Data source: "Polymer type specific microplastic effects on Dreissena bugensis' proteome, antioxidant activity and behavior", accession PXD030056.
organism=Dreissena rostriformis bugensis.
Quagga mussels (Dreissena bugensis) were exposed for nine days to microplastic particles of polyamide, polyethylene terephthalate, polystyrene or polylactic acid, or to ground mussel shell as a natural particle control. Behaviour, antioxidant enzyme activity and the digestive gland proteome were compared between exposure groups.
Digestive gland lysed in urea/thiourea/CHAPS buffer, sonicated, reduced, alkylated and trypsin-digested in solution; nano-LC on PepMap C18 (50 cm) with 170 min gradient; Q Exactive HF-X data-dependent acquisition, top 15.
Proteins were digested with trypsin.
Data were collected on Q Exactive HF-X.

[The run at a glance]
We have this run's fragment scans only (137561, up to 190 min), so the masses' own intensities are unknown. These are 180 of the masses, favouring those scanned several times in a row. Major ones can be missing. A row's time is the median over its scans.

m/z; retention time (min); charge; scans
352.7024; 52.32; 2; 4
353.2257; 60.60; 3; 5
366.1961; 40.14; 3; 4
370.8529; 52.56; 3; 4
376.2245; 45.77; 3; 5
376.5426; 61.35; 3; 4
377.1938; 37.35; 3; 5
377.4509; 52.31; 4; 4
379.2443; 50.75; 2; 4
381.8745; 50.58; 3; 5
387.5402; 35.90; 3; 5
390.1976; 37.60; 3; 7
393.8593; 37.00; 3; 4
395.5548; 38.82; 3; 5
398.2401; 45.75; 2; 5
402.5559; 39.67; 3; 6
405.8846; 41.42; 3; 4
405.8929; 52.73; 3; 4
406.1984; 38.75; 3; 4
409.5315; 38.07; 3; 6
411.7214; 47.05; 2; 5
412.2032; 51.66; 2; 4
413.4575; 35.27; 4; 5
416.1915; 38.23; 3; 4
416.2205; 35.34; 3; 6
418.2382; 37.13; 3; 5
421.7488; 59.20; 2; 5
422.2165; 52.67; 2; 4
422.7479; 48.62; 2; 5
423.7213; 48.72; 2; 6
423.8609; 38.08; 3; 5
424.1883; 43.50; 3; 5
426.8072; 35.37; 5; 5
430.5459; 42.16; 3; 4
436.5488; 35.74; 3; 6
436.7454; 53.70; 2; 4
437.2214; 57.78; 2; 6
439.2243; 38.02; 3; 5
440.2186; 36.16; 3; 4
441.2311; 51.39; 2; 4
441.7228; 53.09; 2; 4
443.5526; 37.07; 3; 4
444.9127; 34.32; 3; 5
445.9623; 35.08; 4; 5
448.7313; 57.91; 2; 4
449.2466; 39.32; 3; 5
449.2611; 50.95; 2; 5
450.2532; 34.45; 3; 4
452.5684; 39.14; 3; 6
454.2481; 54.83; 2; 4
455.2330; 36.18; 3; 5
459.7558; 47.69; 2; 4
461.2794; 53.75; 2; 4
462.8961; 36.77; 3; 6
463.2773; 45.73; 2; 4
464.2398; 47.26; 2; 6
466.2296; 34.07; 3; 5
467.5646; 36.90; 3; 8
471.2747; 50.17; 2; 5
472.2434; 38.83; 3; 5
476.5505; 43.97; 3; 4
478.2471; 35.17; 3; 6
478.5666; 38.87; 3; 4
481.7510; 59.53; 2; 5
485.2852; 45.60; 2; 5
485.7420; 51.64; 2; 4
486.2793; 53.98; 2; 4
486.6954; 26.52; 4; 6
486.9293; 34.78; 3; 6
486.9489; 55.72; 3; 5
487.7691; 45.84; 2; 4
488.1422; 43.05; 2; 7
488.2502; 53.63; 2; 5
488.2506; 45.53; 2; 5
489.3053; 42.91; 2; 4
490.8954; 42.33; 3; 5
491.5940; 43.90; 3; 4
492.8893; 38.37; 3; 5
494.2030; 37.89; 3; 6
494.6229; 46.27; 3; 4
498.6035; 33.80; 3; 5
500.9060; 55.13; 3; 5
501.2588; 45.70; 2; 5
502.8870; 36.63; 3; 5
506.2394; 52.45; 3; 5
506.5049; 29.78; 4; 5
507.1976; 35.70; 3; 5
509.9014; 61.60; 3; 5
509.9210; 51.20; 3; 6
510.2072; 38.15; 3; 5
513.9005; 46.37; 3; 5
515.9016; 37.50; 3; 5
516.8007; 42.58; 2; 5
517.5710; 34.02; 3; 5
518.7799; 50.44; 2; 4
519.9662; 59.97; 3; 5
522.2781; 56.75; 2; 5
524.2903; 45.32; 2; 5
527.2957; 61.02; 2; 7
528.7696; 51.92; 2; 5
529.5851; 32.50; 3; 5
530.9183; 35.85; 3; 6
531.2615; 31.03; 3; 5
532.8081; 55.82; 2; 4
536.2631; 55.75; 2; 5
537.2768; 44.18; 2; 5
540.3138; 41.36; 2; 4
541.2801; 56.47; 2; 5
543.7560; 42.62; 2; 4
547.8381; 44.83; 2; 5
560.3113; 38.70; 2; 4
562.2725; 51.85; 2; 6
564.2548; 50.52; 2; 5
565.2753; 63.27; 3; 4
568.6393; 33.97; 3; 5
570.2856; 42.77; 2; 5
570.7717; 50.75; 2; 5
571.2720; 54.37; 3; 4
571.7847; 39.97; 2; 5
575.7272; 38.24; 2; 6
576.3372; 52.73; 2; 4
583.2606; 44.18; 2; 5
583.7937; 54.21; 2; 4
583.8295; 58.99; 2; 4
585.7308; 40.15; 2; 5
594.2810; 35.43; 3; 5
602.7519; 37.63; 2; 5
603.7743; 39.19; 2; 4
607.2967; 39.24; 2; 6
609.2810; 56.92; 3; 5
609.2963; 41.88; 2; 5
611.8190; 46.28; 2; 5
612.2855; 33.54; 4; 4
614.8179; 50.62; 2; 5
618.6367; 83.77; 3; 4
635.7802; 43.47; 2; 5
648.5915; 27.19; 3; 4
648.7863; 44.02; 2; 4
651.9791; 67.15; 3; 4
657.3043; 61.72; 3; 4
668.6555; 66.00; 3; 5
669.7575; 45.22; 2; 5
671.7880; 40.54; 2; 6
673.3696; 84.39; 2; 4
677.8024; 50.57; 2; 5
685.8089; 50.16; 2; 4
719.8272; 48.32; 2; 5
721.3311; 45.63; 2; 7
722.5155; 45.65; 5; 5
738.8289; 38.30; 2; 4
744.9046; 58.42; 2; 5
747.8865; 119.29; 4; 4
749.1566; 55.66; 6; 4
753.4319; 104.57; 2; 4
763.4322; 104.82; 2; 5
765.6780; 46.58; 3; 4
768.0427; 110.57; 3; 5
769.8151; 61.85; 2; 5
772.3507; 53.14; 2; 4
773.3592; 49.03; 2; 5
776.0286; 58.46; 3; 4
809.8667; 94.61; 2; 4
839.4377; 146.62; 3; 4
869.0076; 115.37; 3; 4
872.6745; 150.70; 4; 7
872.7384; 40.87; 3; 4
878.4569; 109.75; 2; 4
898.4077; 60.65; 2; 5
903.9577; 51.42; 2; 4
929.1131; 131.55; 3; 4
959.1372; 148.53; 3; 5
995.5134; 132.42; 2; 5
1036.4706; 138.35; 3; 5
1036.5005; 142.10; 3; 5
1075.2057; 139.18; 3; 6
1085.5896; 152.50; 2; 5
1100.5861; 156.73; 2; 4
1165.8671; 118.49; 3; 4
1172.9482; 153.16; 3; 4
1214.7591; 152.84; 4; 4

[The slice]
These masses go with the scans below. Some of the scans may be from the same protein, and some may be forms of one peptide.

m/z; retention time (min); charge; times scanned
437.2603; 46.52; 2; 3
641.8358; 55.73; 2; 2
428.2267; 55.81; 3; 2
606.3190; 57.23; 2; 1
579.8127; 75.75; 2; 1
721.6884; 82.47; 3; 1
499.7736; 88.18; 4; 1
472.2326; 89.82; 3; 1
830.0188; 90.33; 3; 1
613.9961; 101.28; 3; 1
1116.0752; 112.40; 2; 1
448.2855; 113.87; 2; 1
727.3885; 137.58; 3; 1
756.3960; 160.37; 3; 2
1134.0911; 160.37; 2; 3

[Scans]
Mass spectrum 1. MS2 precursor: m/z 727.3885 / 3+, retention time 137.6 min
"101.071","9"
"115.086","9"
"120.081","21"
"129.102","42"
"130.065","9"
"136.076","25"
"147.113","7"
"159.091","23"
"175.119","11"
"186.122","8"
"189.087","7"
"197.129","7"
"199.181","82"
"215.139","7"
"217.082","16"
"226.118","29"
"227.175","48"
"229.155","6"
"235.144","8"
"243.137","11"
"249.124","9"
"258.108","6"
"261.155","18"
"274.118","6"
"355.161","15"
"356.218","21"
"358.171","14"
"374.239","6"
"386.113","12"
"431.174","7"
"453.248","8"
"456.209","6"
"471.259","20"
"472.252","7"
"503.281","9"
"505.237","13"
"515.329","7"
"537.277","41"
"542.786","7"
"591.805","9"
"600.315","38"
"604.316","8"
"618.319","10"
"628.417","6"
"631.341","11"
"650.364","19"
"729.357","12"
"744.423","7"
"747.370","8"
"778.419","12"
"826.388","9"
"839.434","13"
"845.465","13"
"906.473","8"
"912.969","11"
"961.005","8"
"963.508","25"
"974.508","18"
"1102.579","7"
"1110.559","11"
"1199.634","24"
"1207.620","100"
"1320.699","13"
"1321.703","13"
Peak annotations: 101.071 [imm Q] | 120.081 [imm F] | 175.119 [y1] | 186.122 [internal GK] | 199.181 [a2] | 227.175 [b2] | 356.218 [b3] | 358.171 [internal N[Deamidated]GGK] | 503.281 [b4] | 537.277 [y5] | 600.315 [b11-H2O++] | 604.316 [y12++] | 618.319 [b5] | 650.364 [y6] | 744.423 [y15-H2O++] | 778.419 [y7] | 839.434 [y17++] | 906.473 [y9] | 912.969 [y18++] | 963.508 [y10] | 1110.559 [y11] | 1199.634 [b11-H2O] | 1207.620 [y12] | 1320.699 [y13] | 1321.703 [y13 isotope]
Best hit: LLEFN[Deamidated]GGKLPFGGAQIGSAFR
ID confidence: 95%
From: glycine--tRNA ligase (DPMN_058679, A0A9D4C2M6, Dreissena polymorpha)

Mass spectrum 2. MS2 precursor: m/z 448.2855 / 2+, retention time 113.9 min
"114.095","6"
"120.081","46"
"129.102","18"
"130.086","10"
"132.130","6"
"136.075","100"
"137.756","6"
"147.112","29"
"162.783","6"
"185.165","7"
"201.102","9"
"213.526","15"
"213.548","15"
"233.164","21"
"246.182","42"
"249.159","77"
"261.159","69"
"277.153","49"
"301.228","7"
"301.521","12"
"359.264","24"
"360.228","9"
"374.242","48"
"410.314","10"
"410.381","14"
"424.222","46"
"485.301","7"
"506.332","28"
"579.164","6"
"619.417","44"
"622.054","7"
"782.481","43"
Peak annotations: 120.081 [imm F] | 129.102 [y1-H2O] | 130.086 [y1-NH3] | 136.075 [imm Y] | 147.112 [y1] | 233.164 [internal LF-CO] | 246.182 [y2] | 249.159 [a2] | 261.159 [internal LF] | 277.153 [b2] | 359.264 [y3] | 360.228 [internal FLV] | 374.242 [internal LFL] | 424.222 [internal YLF] | 506.332 [y4] | 619.417 [y5] | 782.481 [y6]
Best hit: IYLFLVK
ID confidence: 95%
From: glycine--tRNA ligase (DPMN_058679, A0A9D4C2M6, Dreissena polymorpha)

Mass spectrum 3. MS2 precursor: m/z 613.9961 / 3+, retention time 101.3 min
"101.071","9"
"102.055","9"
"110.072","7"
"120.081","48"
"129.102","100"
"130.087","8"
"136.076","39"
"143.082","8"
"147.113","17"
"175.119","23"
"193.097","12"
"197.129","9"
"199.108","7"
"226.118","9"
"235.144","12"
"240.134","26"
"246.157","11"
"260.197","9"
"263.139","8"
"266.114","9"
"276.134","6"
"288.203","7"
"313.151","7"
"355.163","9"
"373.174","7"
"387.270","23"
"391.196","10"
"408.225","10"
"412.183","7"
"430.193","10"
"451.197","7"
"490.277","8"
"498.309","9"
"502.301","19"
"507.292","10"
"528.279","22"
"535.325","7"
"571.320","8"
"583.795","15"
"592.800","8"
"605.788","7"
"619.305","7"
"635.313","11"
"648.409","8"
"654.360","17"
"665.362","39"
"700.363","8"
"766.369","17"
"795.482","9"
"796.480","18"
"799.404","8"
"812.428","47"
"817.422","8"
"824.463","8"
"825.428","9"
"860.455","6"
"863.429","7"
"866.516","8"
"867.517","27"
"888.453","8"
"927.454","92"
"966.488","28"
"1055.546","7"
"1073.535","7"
Peak annotations: 101.071 [imm Q] | 102.055 [imm E] | 120.081 [imm F] | 129.102 [y1-H2O] | 130.087 [y1-NH3] | 136.076 [imm Y] | 147.113 [y1] | 193.097 [a2] | 391.196 [y3-NH3] | 408.225 [y3] | 490.277 [b4] | 507.292 [y4] | 654.360 [y5] | 799.404 [b7-H2O] | 817.422 [b7] | 824.463 [y7] | 888.453 [b8] | 1073.535 [b10]
Best hit: GYLRPETAQGIFVNFK
ID confidence: 99%
From: glycine--tRNA ligase (DPMN_058679, A0A9D4C2M6, Dreissena polymorpha)
Apparently also in the isolation window: DDKAFLFQLK, charge 2, m/z 612.83; its peaks: 260.197 [y2] | 430.193 [b4] | 535.325 [y4] | 648.409 [y5] | 866.516 [y7]

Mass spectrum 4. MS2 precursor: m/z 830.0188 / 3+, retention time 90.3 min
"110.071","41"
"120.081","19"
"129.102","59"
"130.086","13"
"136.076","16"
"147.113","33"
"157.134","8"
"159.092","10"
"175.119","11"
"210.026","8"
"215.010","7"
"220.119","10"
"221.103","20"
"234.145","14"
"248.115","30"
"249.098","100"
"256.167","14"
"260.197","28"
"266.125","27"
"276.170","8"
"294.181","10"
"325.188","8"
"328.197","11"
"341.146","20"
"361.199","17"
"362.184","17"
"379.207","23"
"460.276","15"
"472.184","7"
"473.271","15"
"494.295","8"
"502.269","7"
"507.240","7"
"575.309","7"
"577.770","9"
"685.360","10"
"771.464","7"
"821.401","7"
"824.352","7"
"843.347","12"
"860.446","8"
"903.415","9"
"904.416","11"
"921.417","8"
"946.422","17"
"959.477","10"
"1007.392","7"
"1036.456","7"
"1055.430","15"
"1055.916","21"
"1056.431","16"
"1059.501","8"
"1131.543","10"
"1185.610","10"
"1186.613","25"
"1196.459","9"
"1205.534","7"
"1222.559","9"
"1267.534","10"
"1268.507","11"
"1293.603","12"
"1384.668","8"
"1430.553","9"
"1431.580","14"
Peak annotations: 110.071 [imm H] | 129.102 [y1-H2O] | 130.086 [y1-NH3] | 136.076 [imm Y] | 147.113 [y1] | 159.092 [imm W] | 248.115 [b2-H2O] | 249.098 [b2-NH3] | 260.197 [y2] | 266.125 [b2] | 325.188 [internal LPN] | 341.146 [internal PNE] | 361.199 [b3-H2O] | 362.184 [b3-NH3] | 379.207 [b3] | 460.276 [y4] | 472.184 [internal PNEM] | 575.309 [y5] | 824.352 [precursor-NH3+++] | 903.415 [b8-H2O] | 904.416 [b8-NH3] | 921.417 [b8] | 1036.456 [y8] | 1055.430 [y17++] | 1196.459 [y9] | 1430.553 [y11]
Best hit: QHLPNEMAHYAC[Carbamidomethyl]DC[Carbamidomethyl]WDAELK
ID confidence: 99%
From: glycine--tRNA ligase (DPMN_058679, A0A9D4C2M6, Dreissena polymorpha)

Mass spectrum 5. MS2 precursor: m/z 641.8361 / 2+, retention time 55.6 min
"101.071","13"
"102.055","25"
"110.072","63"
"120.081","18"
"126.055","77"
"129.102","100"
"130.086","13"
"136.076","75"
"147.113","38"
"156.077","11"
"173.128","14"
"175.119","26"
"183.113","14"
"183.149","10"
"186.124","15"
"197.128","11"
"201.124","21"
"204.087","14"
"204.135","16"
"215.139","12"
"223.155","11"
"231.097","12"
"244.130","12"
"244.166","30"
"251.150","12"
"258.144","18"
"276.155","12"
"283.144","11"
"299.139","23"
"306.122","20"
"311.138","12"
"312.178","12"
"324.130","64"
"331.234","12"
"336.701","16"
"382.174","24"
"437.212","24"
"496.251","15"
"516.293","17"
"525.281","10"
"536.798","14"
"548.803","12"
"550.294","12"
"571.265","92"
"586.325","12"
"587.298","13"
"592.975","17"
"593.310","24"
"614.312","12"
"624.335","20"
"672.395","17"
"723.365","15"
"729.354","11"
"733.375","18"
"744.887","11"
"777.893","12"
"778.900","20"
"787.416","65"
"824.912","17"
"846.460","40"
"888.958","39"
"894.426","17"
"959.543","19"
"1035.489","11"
Peak annotations: 102.055 [imm E] | 110.072 [imm H] | 129.102 [y1-H2O] | 130.086 [y1-NH3] | 147.113 [y1] | 258.144 [y2-H2O] | 276.155 [y2] | 306.122 [b3-H2O] | 324.130 [b3] | 437.212 [b4] | 548.803 [y9++] | 550.294 [b5] | 586.325 [y5-H2O] | 587.298 [y5-NH3] | 733.375 [y6] | 846.460 [y7] | 894.426 [b8] | 959.543 [y8]
Best hit: ADHLIENTLEK
ID confidence: 99%
From: glycine--tRNA ligase (DPMN_058679, A0A9D4C2M6, Dreissena polymorpha)

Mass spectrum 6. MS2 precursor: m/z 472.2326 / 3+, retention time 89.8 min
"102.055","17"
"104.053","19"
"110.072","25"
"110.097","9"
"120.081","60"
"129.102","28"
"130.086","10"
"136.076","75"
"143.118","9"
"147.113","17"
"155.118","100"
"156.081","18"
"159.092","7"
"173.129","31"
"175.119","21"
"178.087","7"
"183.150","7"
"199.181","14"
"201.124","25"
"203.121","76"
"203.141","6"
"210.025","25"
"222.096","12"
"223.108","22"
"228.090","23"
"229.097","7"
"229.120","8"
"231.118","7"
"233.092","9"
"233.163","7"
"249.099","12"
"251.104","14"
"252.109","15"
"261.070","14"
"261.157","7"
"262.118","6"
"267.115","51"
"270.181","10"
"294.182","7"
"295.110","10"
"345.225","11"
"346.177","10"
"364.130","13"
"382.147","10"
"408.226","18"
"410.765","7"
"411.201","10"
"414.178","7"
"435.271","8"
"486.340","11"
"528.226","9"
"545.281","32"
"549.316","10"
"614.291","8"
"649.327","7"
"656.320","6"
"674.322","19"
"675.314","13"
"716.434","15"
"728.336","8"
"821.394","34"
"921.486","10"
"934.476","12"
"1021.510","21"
Peak annotations: 102.055 [imm E] | 104.053 [imm M] | 110.072 [imm H] | 120.081 [imm F] | 129.102 [y1-H2O] | 130.086 [y1-NH3] | 136.076 [imm Y] | 147.113 [y1] | 203.121 [a2] | 231.118 [b2] | 294.182 [y2] | 408.226 [y3] | 411.201 [y6++] | 414.178 [internal FEH] | 545.281 [y4] | 656.320 [y5-H2O] | 674.322 [y5] | 821.394 [y6] | 934.476 [y7] | 1021.510 [y8]
Best hit: VMYSLFEHNFK
ID confidence: 99%
From: glycine--tRNA ligase (DPMN_058679, A0A9D4C2M6, Dreissena polymorpha)

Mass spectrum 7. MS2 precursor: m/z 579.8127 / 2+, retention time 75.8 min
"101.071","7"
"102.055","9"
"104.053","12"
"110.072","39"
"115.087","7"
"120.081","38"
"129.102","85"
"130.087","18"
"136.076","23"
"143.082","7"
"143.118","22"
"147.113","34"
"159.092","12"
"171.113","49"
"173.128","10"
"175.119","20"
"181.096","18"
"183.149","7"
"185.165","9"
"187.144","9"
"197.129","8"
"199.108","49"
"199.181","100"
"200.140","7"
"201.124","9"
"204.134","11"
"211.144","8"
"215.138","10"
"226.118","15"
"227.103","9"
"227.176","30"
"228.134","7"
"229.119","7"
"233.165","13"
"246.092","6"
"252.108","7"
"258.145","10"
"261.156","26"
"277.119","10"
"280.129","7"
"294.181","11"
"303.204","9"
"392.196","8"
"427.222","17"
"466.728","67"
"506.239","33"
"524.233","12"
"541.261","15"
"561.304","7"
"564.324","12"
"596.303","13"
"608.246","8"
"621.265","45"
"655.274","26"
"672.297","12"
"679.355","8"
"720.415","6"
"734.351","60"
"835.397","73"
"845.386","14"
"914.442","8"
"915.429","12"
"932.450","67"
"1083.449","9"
Peak annotations: 104.053 [imm M] | 129.102 [y1-H2O] | 130.087 [y1-NH3] | 147.113 [y1] | 171.113 [internal PT-CO] | 181.096 [internal PT-H2O] | 183.149 [internal LP-CO] | 187.144 [internal TI-CO] | 197.129 [internal TI-H2O] | 199.108 [internal PT] | 199.181 [a2] | 201.124 [internal ID-CO] | 211.144 [internal LP] | 215.138 [internal TI] | 227.176 [b2] | 229.119 [internal ID] | 246.092 [internal NM] | 261.156 [y2] | 392.196 [y3] | 427.222 [internal PTID] | 466.728 [y8++] | 506.239 [y4] | 541.261 [internal PTIDN] | 621.265 [y5] | 734.351 [y6] | 835.397 [y7] | 914.442 [y8-H2O] | 915.429 [y8-NH3] | 932.450 [y8]
Best hit: ILPTIDNMNK
ID confidence: 99%
From: glycine--tRNA ligase (DPMN_058679, A0A9D4C2M6, Dreissena polymorpha)

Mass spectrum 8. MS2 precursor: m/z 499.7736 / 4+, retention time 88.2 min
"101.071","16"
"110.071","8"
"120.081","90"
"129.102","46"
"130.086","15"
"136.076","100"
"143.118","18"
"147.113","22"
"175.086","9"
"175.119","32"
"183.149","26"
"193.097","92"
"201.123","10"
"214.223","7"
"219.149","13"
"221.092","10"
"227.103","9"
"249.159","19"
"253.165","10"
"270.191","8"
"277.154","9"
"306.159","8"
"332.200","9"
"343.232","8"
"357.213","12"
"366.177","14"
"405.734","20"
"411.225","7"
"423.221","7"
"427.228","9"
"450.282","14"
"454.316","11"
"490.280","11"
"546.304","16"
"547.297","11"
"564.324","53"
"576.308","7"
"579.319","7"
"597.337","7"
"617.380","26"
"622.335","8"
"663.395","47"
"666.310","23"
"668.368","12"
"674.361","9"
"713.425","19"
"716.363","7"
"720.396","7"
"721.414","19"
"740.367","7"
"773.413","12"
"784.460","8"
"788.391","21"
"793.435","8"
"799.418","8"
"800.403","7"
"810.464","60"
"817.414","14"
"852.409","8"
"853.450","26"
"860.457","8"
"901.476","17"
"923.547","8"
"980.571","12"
Relative to scan 3, this peptide measures about 156.10 Da heavier. The peaks in common include scan 3's b4 and b7. Moved by the same mass: scan 3's y3 to 564.324 (y4 here), y4 to 663.395 (y5 here), y5 to 810.464 (y6 here), y7 to 980.571 (y8 here).
Peak annotations: 101.071 [imm Q] | 120.081 [imm F] | 136.076 [imm Y] | 175.119 [y1] | 193.097 [a2] | 221.092 [b2] | 227.103 [internal PE] | 249.159 [internal YL-CO] | 270.191 [internal LR] | 277.154 [internal YL] | 332.200 [y5++] | 405.734 [y6++] | 450.282 [y3] | 490.280 [b4] | 546.304 [y9-NH3++] | 547.297 [y4-NH3] | 564.324 [y4] | 663.395 [y5] | 793.435 [y6-NH3] | 799.418 [b7-H2O] | 810.464 [y6] | 817.414 [b7] | 923.547 [y7] | 980.571 [y8]
Best hit: GYLRPETAQGIFVNFKR
ID confidence: 99%
From: glycine--tRNA ligase (DPMN_058679, A0A9D4C2M6, Dreissena polymorpha)

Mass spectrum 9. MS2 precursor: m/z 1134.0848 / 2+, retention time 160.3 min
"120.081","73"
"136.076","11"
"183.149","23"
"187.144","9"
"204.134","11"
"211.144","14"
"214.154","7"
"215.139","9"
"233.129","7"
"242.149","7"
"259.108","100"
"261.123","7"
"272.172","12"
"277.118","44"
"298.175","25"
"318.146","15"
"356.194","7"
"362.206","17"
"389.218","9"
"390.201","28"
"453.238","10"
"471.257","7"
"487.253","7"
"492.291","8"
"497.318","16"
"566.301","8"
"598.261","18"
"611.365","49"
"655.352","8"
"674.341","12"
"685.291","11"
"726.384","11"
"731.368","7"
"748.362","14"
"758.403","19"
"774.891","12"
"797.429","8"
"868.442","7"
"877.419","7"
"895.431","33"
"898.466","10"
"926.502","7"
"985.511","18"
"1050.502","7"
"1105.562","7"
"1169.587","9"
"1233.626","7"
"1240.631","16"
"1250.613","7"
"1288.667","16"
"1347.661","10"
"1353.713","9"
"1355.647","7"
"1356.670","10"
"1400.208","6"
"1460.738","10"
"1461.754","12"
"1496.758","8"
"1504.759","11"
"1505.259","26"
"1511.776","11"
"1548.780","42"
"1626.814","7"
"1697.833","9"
Peak annotations: 120.081 [imm F] | 136.076 [imm Y] | 187.144 [a2] | 215.139 [b2] | 242.149 [internal AVA] | 356.194 [internal GQAV] | 453.238 [b5-H2O] | 471.257 [b5] | 492.291 [y4] | 655.352 [y5] | 726.384 [y6] | 926.502 [y8] | 1169.587 [y10] | 1240.631 [y11] | 1353.713 [y12] | 1511.776 [y14] | 1626.814 [y15] | 1697.833 [y16]
Best hit: TLGQAVADGTIANESLAYFLGR
ID confidence: 99%
From: glycine--tRNA ligase (DPMN_058679, A0A9D4C2M6, Dreissena polymorpha)

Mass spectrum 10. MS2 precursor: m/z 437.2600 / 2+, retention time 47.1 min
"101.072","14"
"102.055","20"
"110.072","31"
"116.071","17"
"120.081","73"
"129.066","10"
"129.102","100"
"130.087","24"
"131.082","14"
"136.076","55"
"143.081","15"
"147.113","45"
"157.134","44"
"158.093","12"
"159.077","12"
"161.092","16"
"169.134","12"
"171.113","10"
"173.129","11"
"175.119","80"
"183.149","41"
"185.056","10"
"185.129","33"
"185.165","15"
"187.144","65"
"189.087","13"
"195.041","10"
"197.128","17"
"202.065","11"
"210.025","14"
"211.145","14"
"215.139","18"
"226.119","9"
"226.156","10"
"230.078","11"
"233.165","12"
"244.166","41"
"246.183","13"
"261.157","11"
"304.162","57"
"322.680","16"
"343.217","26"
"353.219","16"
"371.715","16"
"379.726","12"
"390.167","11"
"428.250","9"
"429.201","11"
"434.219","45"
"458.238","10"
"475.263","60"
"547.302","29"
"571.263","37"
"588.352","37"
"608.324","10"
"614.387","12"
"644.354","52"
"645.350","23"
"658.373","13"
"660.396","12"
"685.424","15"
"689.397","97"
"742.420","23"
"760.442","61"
Peak annotations: 101.072 [imm Q] | 157.134 [a2] | 158.093 [y1-NH3] | 175.119 [y1] | 185.129 [b2] | 371.715 [y7-H2O++] | 458.238 [y4-NH3] | 475.263 [y4] | 588.352 [y5] | 689.397 [y6] | 742.420 [y7-H2O] | 760.442 [y7]
Best hit: LATLATQR
ID confidence: 90%
From: B box-type domain-containing protein (DPMN_079270, A0A9D3YSV1, Dreissena polymorpha)

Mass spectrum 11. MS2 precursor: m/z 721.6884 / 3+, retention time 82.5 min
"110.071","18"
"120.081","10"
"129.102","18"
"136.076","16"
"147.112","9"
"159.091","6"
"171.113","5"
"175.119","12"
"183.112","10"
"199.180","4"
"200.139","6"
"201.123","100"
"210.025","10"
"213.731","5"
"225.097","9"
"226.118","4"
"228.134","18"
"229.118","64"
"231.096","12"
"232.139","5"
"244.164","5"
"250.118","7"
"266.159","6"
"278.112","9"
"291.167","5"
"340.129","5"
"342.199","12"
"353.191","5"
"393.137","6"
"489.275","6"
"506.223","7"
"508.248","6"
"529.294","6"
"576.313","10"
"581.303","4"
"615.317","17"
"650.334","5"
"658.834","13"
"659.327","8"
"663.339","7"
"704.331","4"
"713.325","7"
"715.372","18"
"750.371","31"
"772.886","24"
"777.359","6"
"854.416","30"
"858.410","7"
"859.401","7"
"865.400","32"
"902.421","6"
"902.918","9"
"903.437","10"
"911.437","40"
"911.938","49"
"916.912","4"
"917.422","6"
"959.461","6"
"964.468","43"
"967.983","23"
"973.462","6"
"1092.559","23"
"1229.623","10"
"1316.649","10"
Peak annotations: -
Best hit: none found

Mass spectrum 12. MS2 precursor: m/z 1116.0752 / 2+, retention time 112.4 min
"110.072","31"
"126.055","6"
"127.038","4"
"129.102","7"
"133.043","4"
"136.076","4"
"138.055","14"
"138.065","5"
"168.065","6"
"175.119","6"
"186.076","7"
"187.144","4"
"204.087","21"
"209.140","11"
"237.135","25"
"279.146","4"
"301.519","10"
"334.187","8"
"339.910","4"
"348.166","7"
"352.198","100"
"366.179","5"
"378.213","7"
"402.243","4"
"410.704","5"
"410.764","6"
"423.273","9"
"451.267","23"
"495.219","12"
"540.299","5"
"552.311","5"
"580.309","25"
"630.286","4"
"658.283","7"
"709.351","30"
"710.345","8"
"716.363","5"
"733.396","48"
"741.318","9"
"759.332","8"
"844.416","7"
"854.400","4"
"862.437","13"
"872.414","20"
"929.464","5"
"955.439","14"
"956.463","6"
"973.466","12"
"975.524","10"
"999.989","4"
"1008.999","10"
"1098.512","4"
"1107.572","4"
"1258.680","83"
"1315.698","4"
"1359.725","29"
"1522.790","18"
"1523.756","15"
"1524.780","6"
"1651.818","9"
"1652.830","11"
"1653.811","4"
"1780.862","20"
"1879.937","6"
Peak annotations: -
Best hit: no reliable match

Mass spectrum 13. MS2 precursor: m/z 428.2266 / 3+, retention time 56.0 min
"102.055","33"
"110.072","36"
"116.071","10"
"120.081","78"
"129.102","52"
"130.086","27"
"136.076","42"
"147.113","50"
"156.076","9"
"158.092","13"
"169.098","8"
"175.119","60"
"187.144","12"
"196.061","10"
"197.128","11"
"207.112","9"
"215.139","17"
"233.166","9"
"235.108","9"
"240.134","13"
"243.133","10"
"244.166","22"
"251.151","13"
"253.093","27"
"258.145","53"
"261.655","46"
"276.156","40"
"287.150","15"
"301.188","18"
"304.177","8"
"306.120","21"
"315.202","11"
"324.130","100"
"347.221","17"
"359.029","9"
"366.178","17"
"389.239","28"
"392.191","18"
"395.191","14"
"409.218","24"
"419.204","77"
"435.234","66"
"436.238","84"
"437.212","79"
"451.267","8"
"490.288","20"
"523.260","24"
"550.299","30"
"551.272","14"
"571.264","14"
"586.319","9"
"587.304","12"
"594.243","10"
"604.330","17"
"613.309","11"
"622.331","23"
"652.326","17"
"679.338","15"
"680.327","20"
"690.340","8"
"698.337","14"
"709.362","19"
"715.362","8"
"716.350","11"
The same neutral mass as scan 5, in a different charge state and at about the same time. The peaks in common include that scan's b3, b4, b5, y1 and y2.
Peak annotations: 102.055 [imm E] | 110.072 [imm H] | 129.102 [y1-H2O] | 130.086 [y1-NH3] | 147.113 [y1] | 258.145 [y2-H2O] | 276.156 [y2] | 306.120 [b3-H2O] | 324.130 [b3] | 366.178 [internal DHL] | 389.239 [y3] | 409.218 [a4] | 419.204 [b4-H2O] | 437.212 [b4] | 490.288 [y4] | 550.299 [b5] | 586.319 [y5-H2O] | 587.304 [y5-NH3] | 604.330 [y5] | 679.338 [b6] | 715.362 [y6-H2O] | 716.350 [y6-NH3]
Best hit: ADHLIENTLEK
ID confidence: 99%
From: glycine--tRNA ligase (DPMN_058679, A0A9D4C2M6, Dreissena polymorpha)

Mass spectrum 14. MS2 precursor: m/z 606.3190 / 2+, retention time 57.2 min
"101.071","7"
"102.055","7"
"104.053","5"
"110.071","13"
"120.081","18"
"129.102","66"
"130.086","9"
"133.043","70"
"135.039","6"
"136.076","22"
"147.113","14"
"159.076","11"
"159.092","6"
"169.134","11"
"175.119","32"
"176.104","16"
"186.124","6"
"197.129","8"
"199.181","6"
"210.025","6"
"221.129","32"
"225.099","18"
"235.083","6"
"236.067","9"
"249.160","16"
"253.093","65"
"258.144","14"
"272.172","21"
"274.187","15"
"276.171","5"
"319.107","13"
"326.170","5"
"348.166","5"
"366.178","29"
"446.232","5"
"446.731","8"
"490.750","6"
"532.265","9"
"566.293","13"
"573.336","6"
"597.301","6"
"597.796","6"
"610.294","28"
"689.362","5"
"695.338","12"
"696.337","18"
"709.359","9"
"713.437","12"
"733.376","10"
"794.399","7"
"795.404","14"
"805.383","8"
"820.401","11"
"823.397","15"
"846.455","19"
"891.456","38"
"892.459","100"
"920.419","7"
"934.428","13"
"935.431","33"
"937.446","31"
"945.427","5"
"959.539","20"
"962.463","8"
Compared with scan 5, the neutral mass is about 71.03 Da lighter. The peaks in common include that scan's y1, y6, y7 and y8. Shifted by that mass: scan 5's b3 to 253.093 (b2 here), b4 to 366.178 (b3 here), b8 to 823.397 (b7 here).
Peak annotations: 102.055 [imm E] | 110.071 [imm H] | 129.102 [y1-H2O] | 130.086 [y1-NH3] | 147.113 [y1] | 225.099 [a2] | 235.083 [b2-H2O] | 253.093 [b2] | 258.144 [y2-H2O] | 348.166 [b3-H2O] | 366.178 [b3] | 597.796 [precursor-NH3++] | 733.376 [y6] | 795.404 [a7] | 805.383 [b7-H2O] | 823.397 [b7] | 846.455 [y7] | 959.539 [y8]
Best hit: DHLIENTLEK
ID confidence: 99%
From: glycine--tRNA ligase (DPMN_058679, A0A9D4C2M6, Dreissena polymorpha)

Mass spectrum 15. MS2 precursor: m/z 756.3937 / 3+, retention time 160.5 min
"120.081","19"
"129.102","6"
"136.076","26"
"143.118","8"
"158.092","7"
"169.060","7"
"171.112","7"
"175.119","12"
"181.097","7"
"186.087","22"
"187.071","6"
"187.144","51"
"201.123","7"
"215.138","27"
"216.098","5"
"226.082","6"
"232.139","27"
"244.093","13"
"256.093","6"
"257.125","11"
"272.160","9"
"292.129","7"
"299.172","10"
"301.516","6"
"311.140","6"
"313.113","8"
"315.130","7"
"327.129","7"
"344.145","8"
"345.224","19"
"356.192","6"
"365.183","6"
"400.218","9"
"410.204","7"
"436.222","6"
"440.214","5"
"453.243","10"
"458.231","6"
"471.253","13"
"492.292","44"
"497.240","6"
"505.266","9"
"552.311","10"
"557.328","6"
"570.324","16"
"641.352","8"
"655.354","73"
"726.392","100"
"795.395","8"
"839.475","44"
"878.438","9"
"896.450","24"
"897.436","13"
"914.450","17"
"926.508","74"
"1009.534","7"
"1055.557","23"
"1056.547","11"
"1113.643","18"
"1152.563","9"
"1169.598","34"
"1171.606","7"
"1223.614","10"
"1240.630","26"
The same neutral mass as scan 9, at another charge and at about the same time. Shared peaks include scan 9's b2, b5, y4, y5, y6, y8, y10 and y11.
Peak annotations: 120.081 [imm F] | 136.076 [imm Y] | 143.118 [internal LG-CO] | 158.092 [y1-NH3] | 171.112 [internal LG] | 175.119 [y1] | 186.087 [internal GQ] | 187.071 [internal AD] | 187.144 [a2] | 201.123 [internal SL] | 215.138 [b2] | 216.098 [internal NE-CO] | 226.082 [internal NE-H2O] | 232.139 [y2] | 244.093 [internal NE] | 257.125 [internal GQA] | 272.160 [b3] | 299.172 [internal LGQ] | 311.140 [internal YF] | 315.130 [internal ANE] | 345.224 [y3] | 356.192 [internal GQAV] | 400.218 [b4] | 453.243 [b5-H2O] | 471.253 [b5] | 492.292 [y4] | 552.311 [b6-H2O] | 570.324 [b6] | 655.354 [y5] | 726.392 [y6] | 795.395 [b9-H2O] | 839.475 [y7] | 896.450 [b10-H2O] | 897.436 [b10-NH3] | 914.450 [b10] | 926.508 [y8] | 1009.534 [b11-H2O] | 1055.557 [y9] | 1152.563 [y10-NH3] | 1169.598 [y10] | 1223.614 [y11-NH3] | 1240.630 [y11]
Best hit: TLGQAVADGTIANESLAYFLGR
ID confidence: 99%
From: glycine--tRNA ligase (DPMN_058679, A0A9D4C2M6, Dreissena polymorpha)

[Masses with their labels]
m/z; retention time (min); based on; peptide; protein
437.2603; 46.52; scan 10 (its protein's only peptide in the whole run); LATLATQR; B box-type domain-containing protein (A0A9D3YSV1) (rests on one peptide)
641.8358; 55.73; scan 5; ADHLIENTLEK; glycine--tRNA ligase (A0A9D4C2M6)
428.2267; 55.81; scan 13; ADHLIENTLEK; glycine--tRNA ligase (A0A9D4C2M6)
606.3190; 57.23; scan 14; DHLIENTLEK; glycine--tRNA ligase (A0A9D4C2M6)
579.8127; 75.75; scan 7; ILPTIDNMNK; glycine--tRNA ligase (A0A9D4C2M6)
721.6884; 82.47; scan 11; not assigned; -
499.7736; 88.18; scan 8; GYLRPETAQGIFVNFKR; glycine--tRNA ligase (A0A9D4C2M6)
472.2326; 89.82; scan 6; VMYSLFEHNFK; glycine--tRNA ligase (A0A9D4C2M6)
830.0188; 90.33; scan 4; QHLPNEMAHYAC[Carbamidomethyl]DC[Carbamidomethyl]WDAELK; glycine--tRNA ligase (A0A9D4C2M6)
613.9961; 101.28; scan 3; GYLRPETAQGIFVNFK; glycine--tRNA ligase (A0A9D4C2M6)
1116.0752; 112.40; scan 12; not assigned; -
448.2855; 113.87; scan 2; IYLFLVK; glycine--tRNA ligase (A0A9D4C2M6)
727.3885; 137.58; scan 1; LLEFN[Deamidated]GGKLPFGGAQIGSAFR; glycine--tRNA ligase (A0A9D4C2M6)
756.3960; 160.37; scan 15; TLGQAVADGTIANESLAYFLGR; glycine--tRNA ligase (A0A9D4C2M6)
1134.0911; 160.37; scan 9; TLGQAVADGTIANESLAYFLGR; glycine--tRNA ligase (A0A9D4C2M6)

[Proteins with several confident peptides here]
- Scans 1, 2, 3, 4, 5, 6, 7, 8, 9, 13, 14 and 15: 10 peptides of glycine--tRNA ligase (DPMN_058679, A0A9D4C2M6, Dreissena polymorpha). These scans cover residues 24-34, 52-61, 104-141, 202-230, 242-261 and 408-418 of its 556 residues.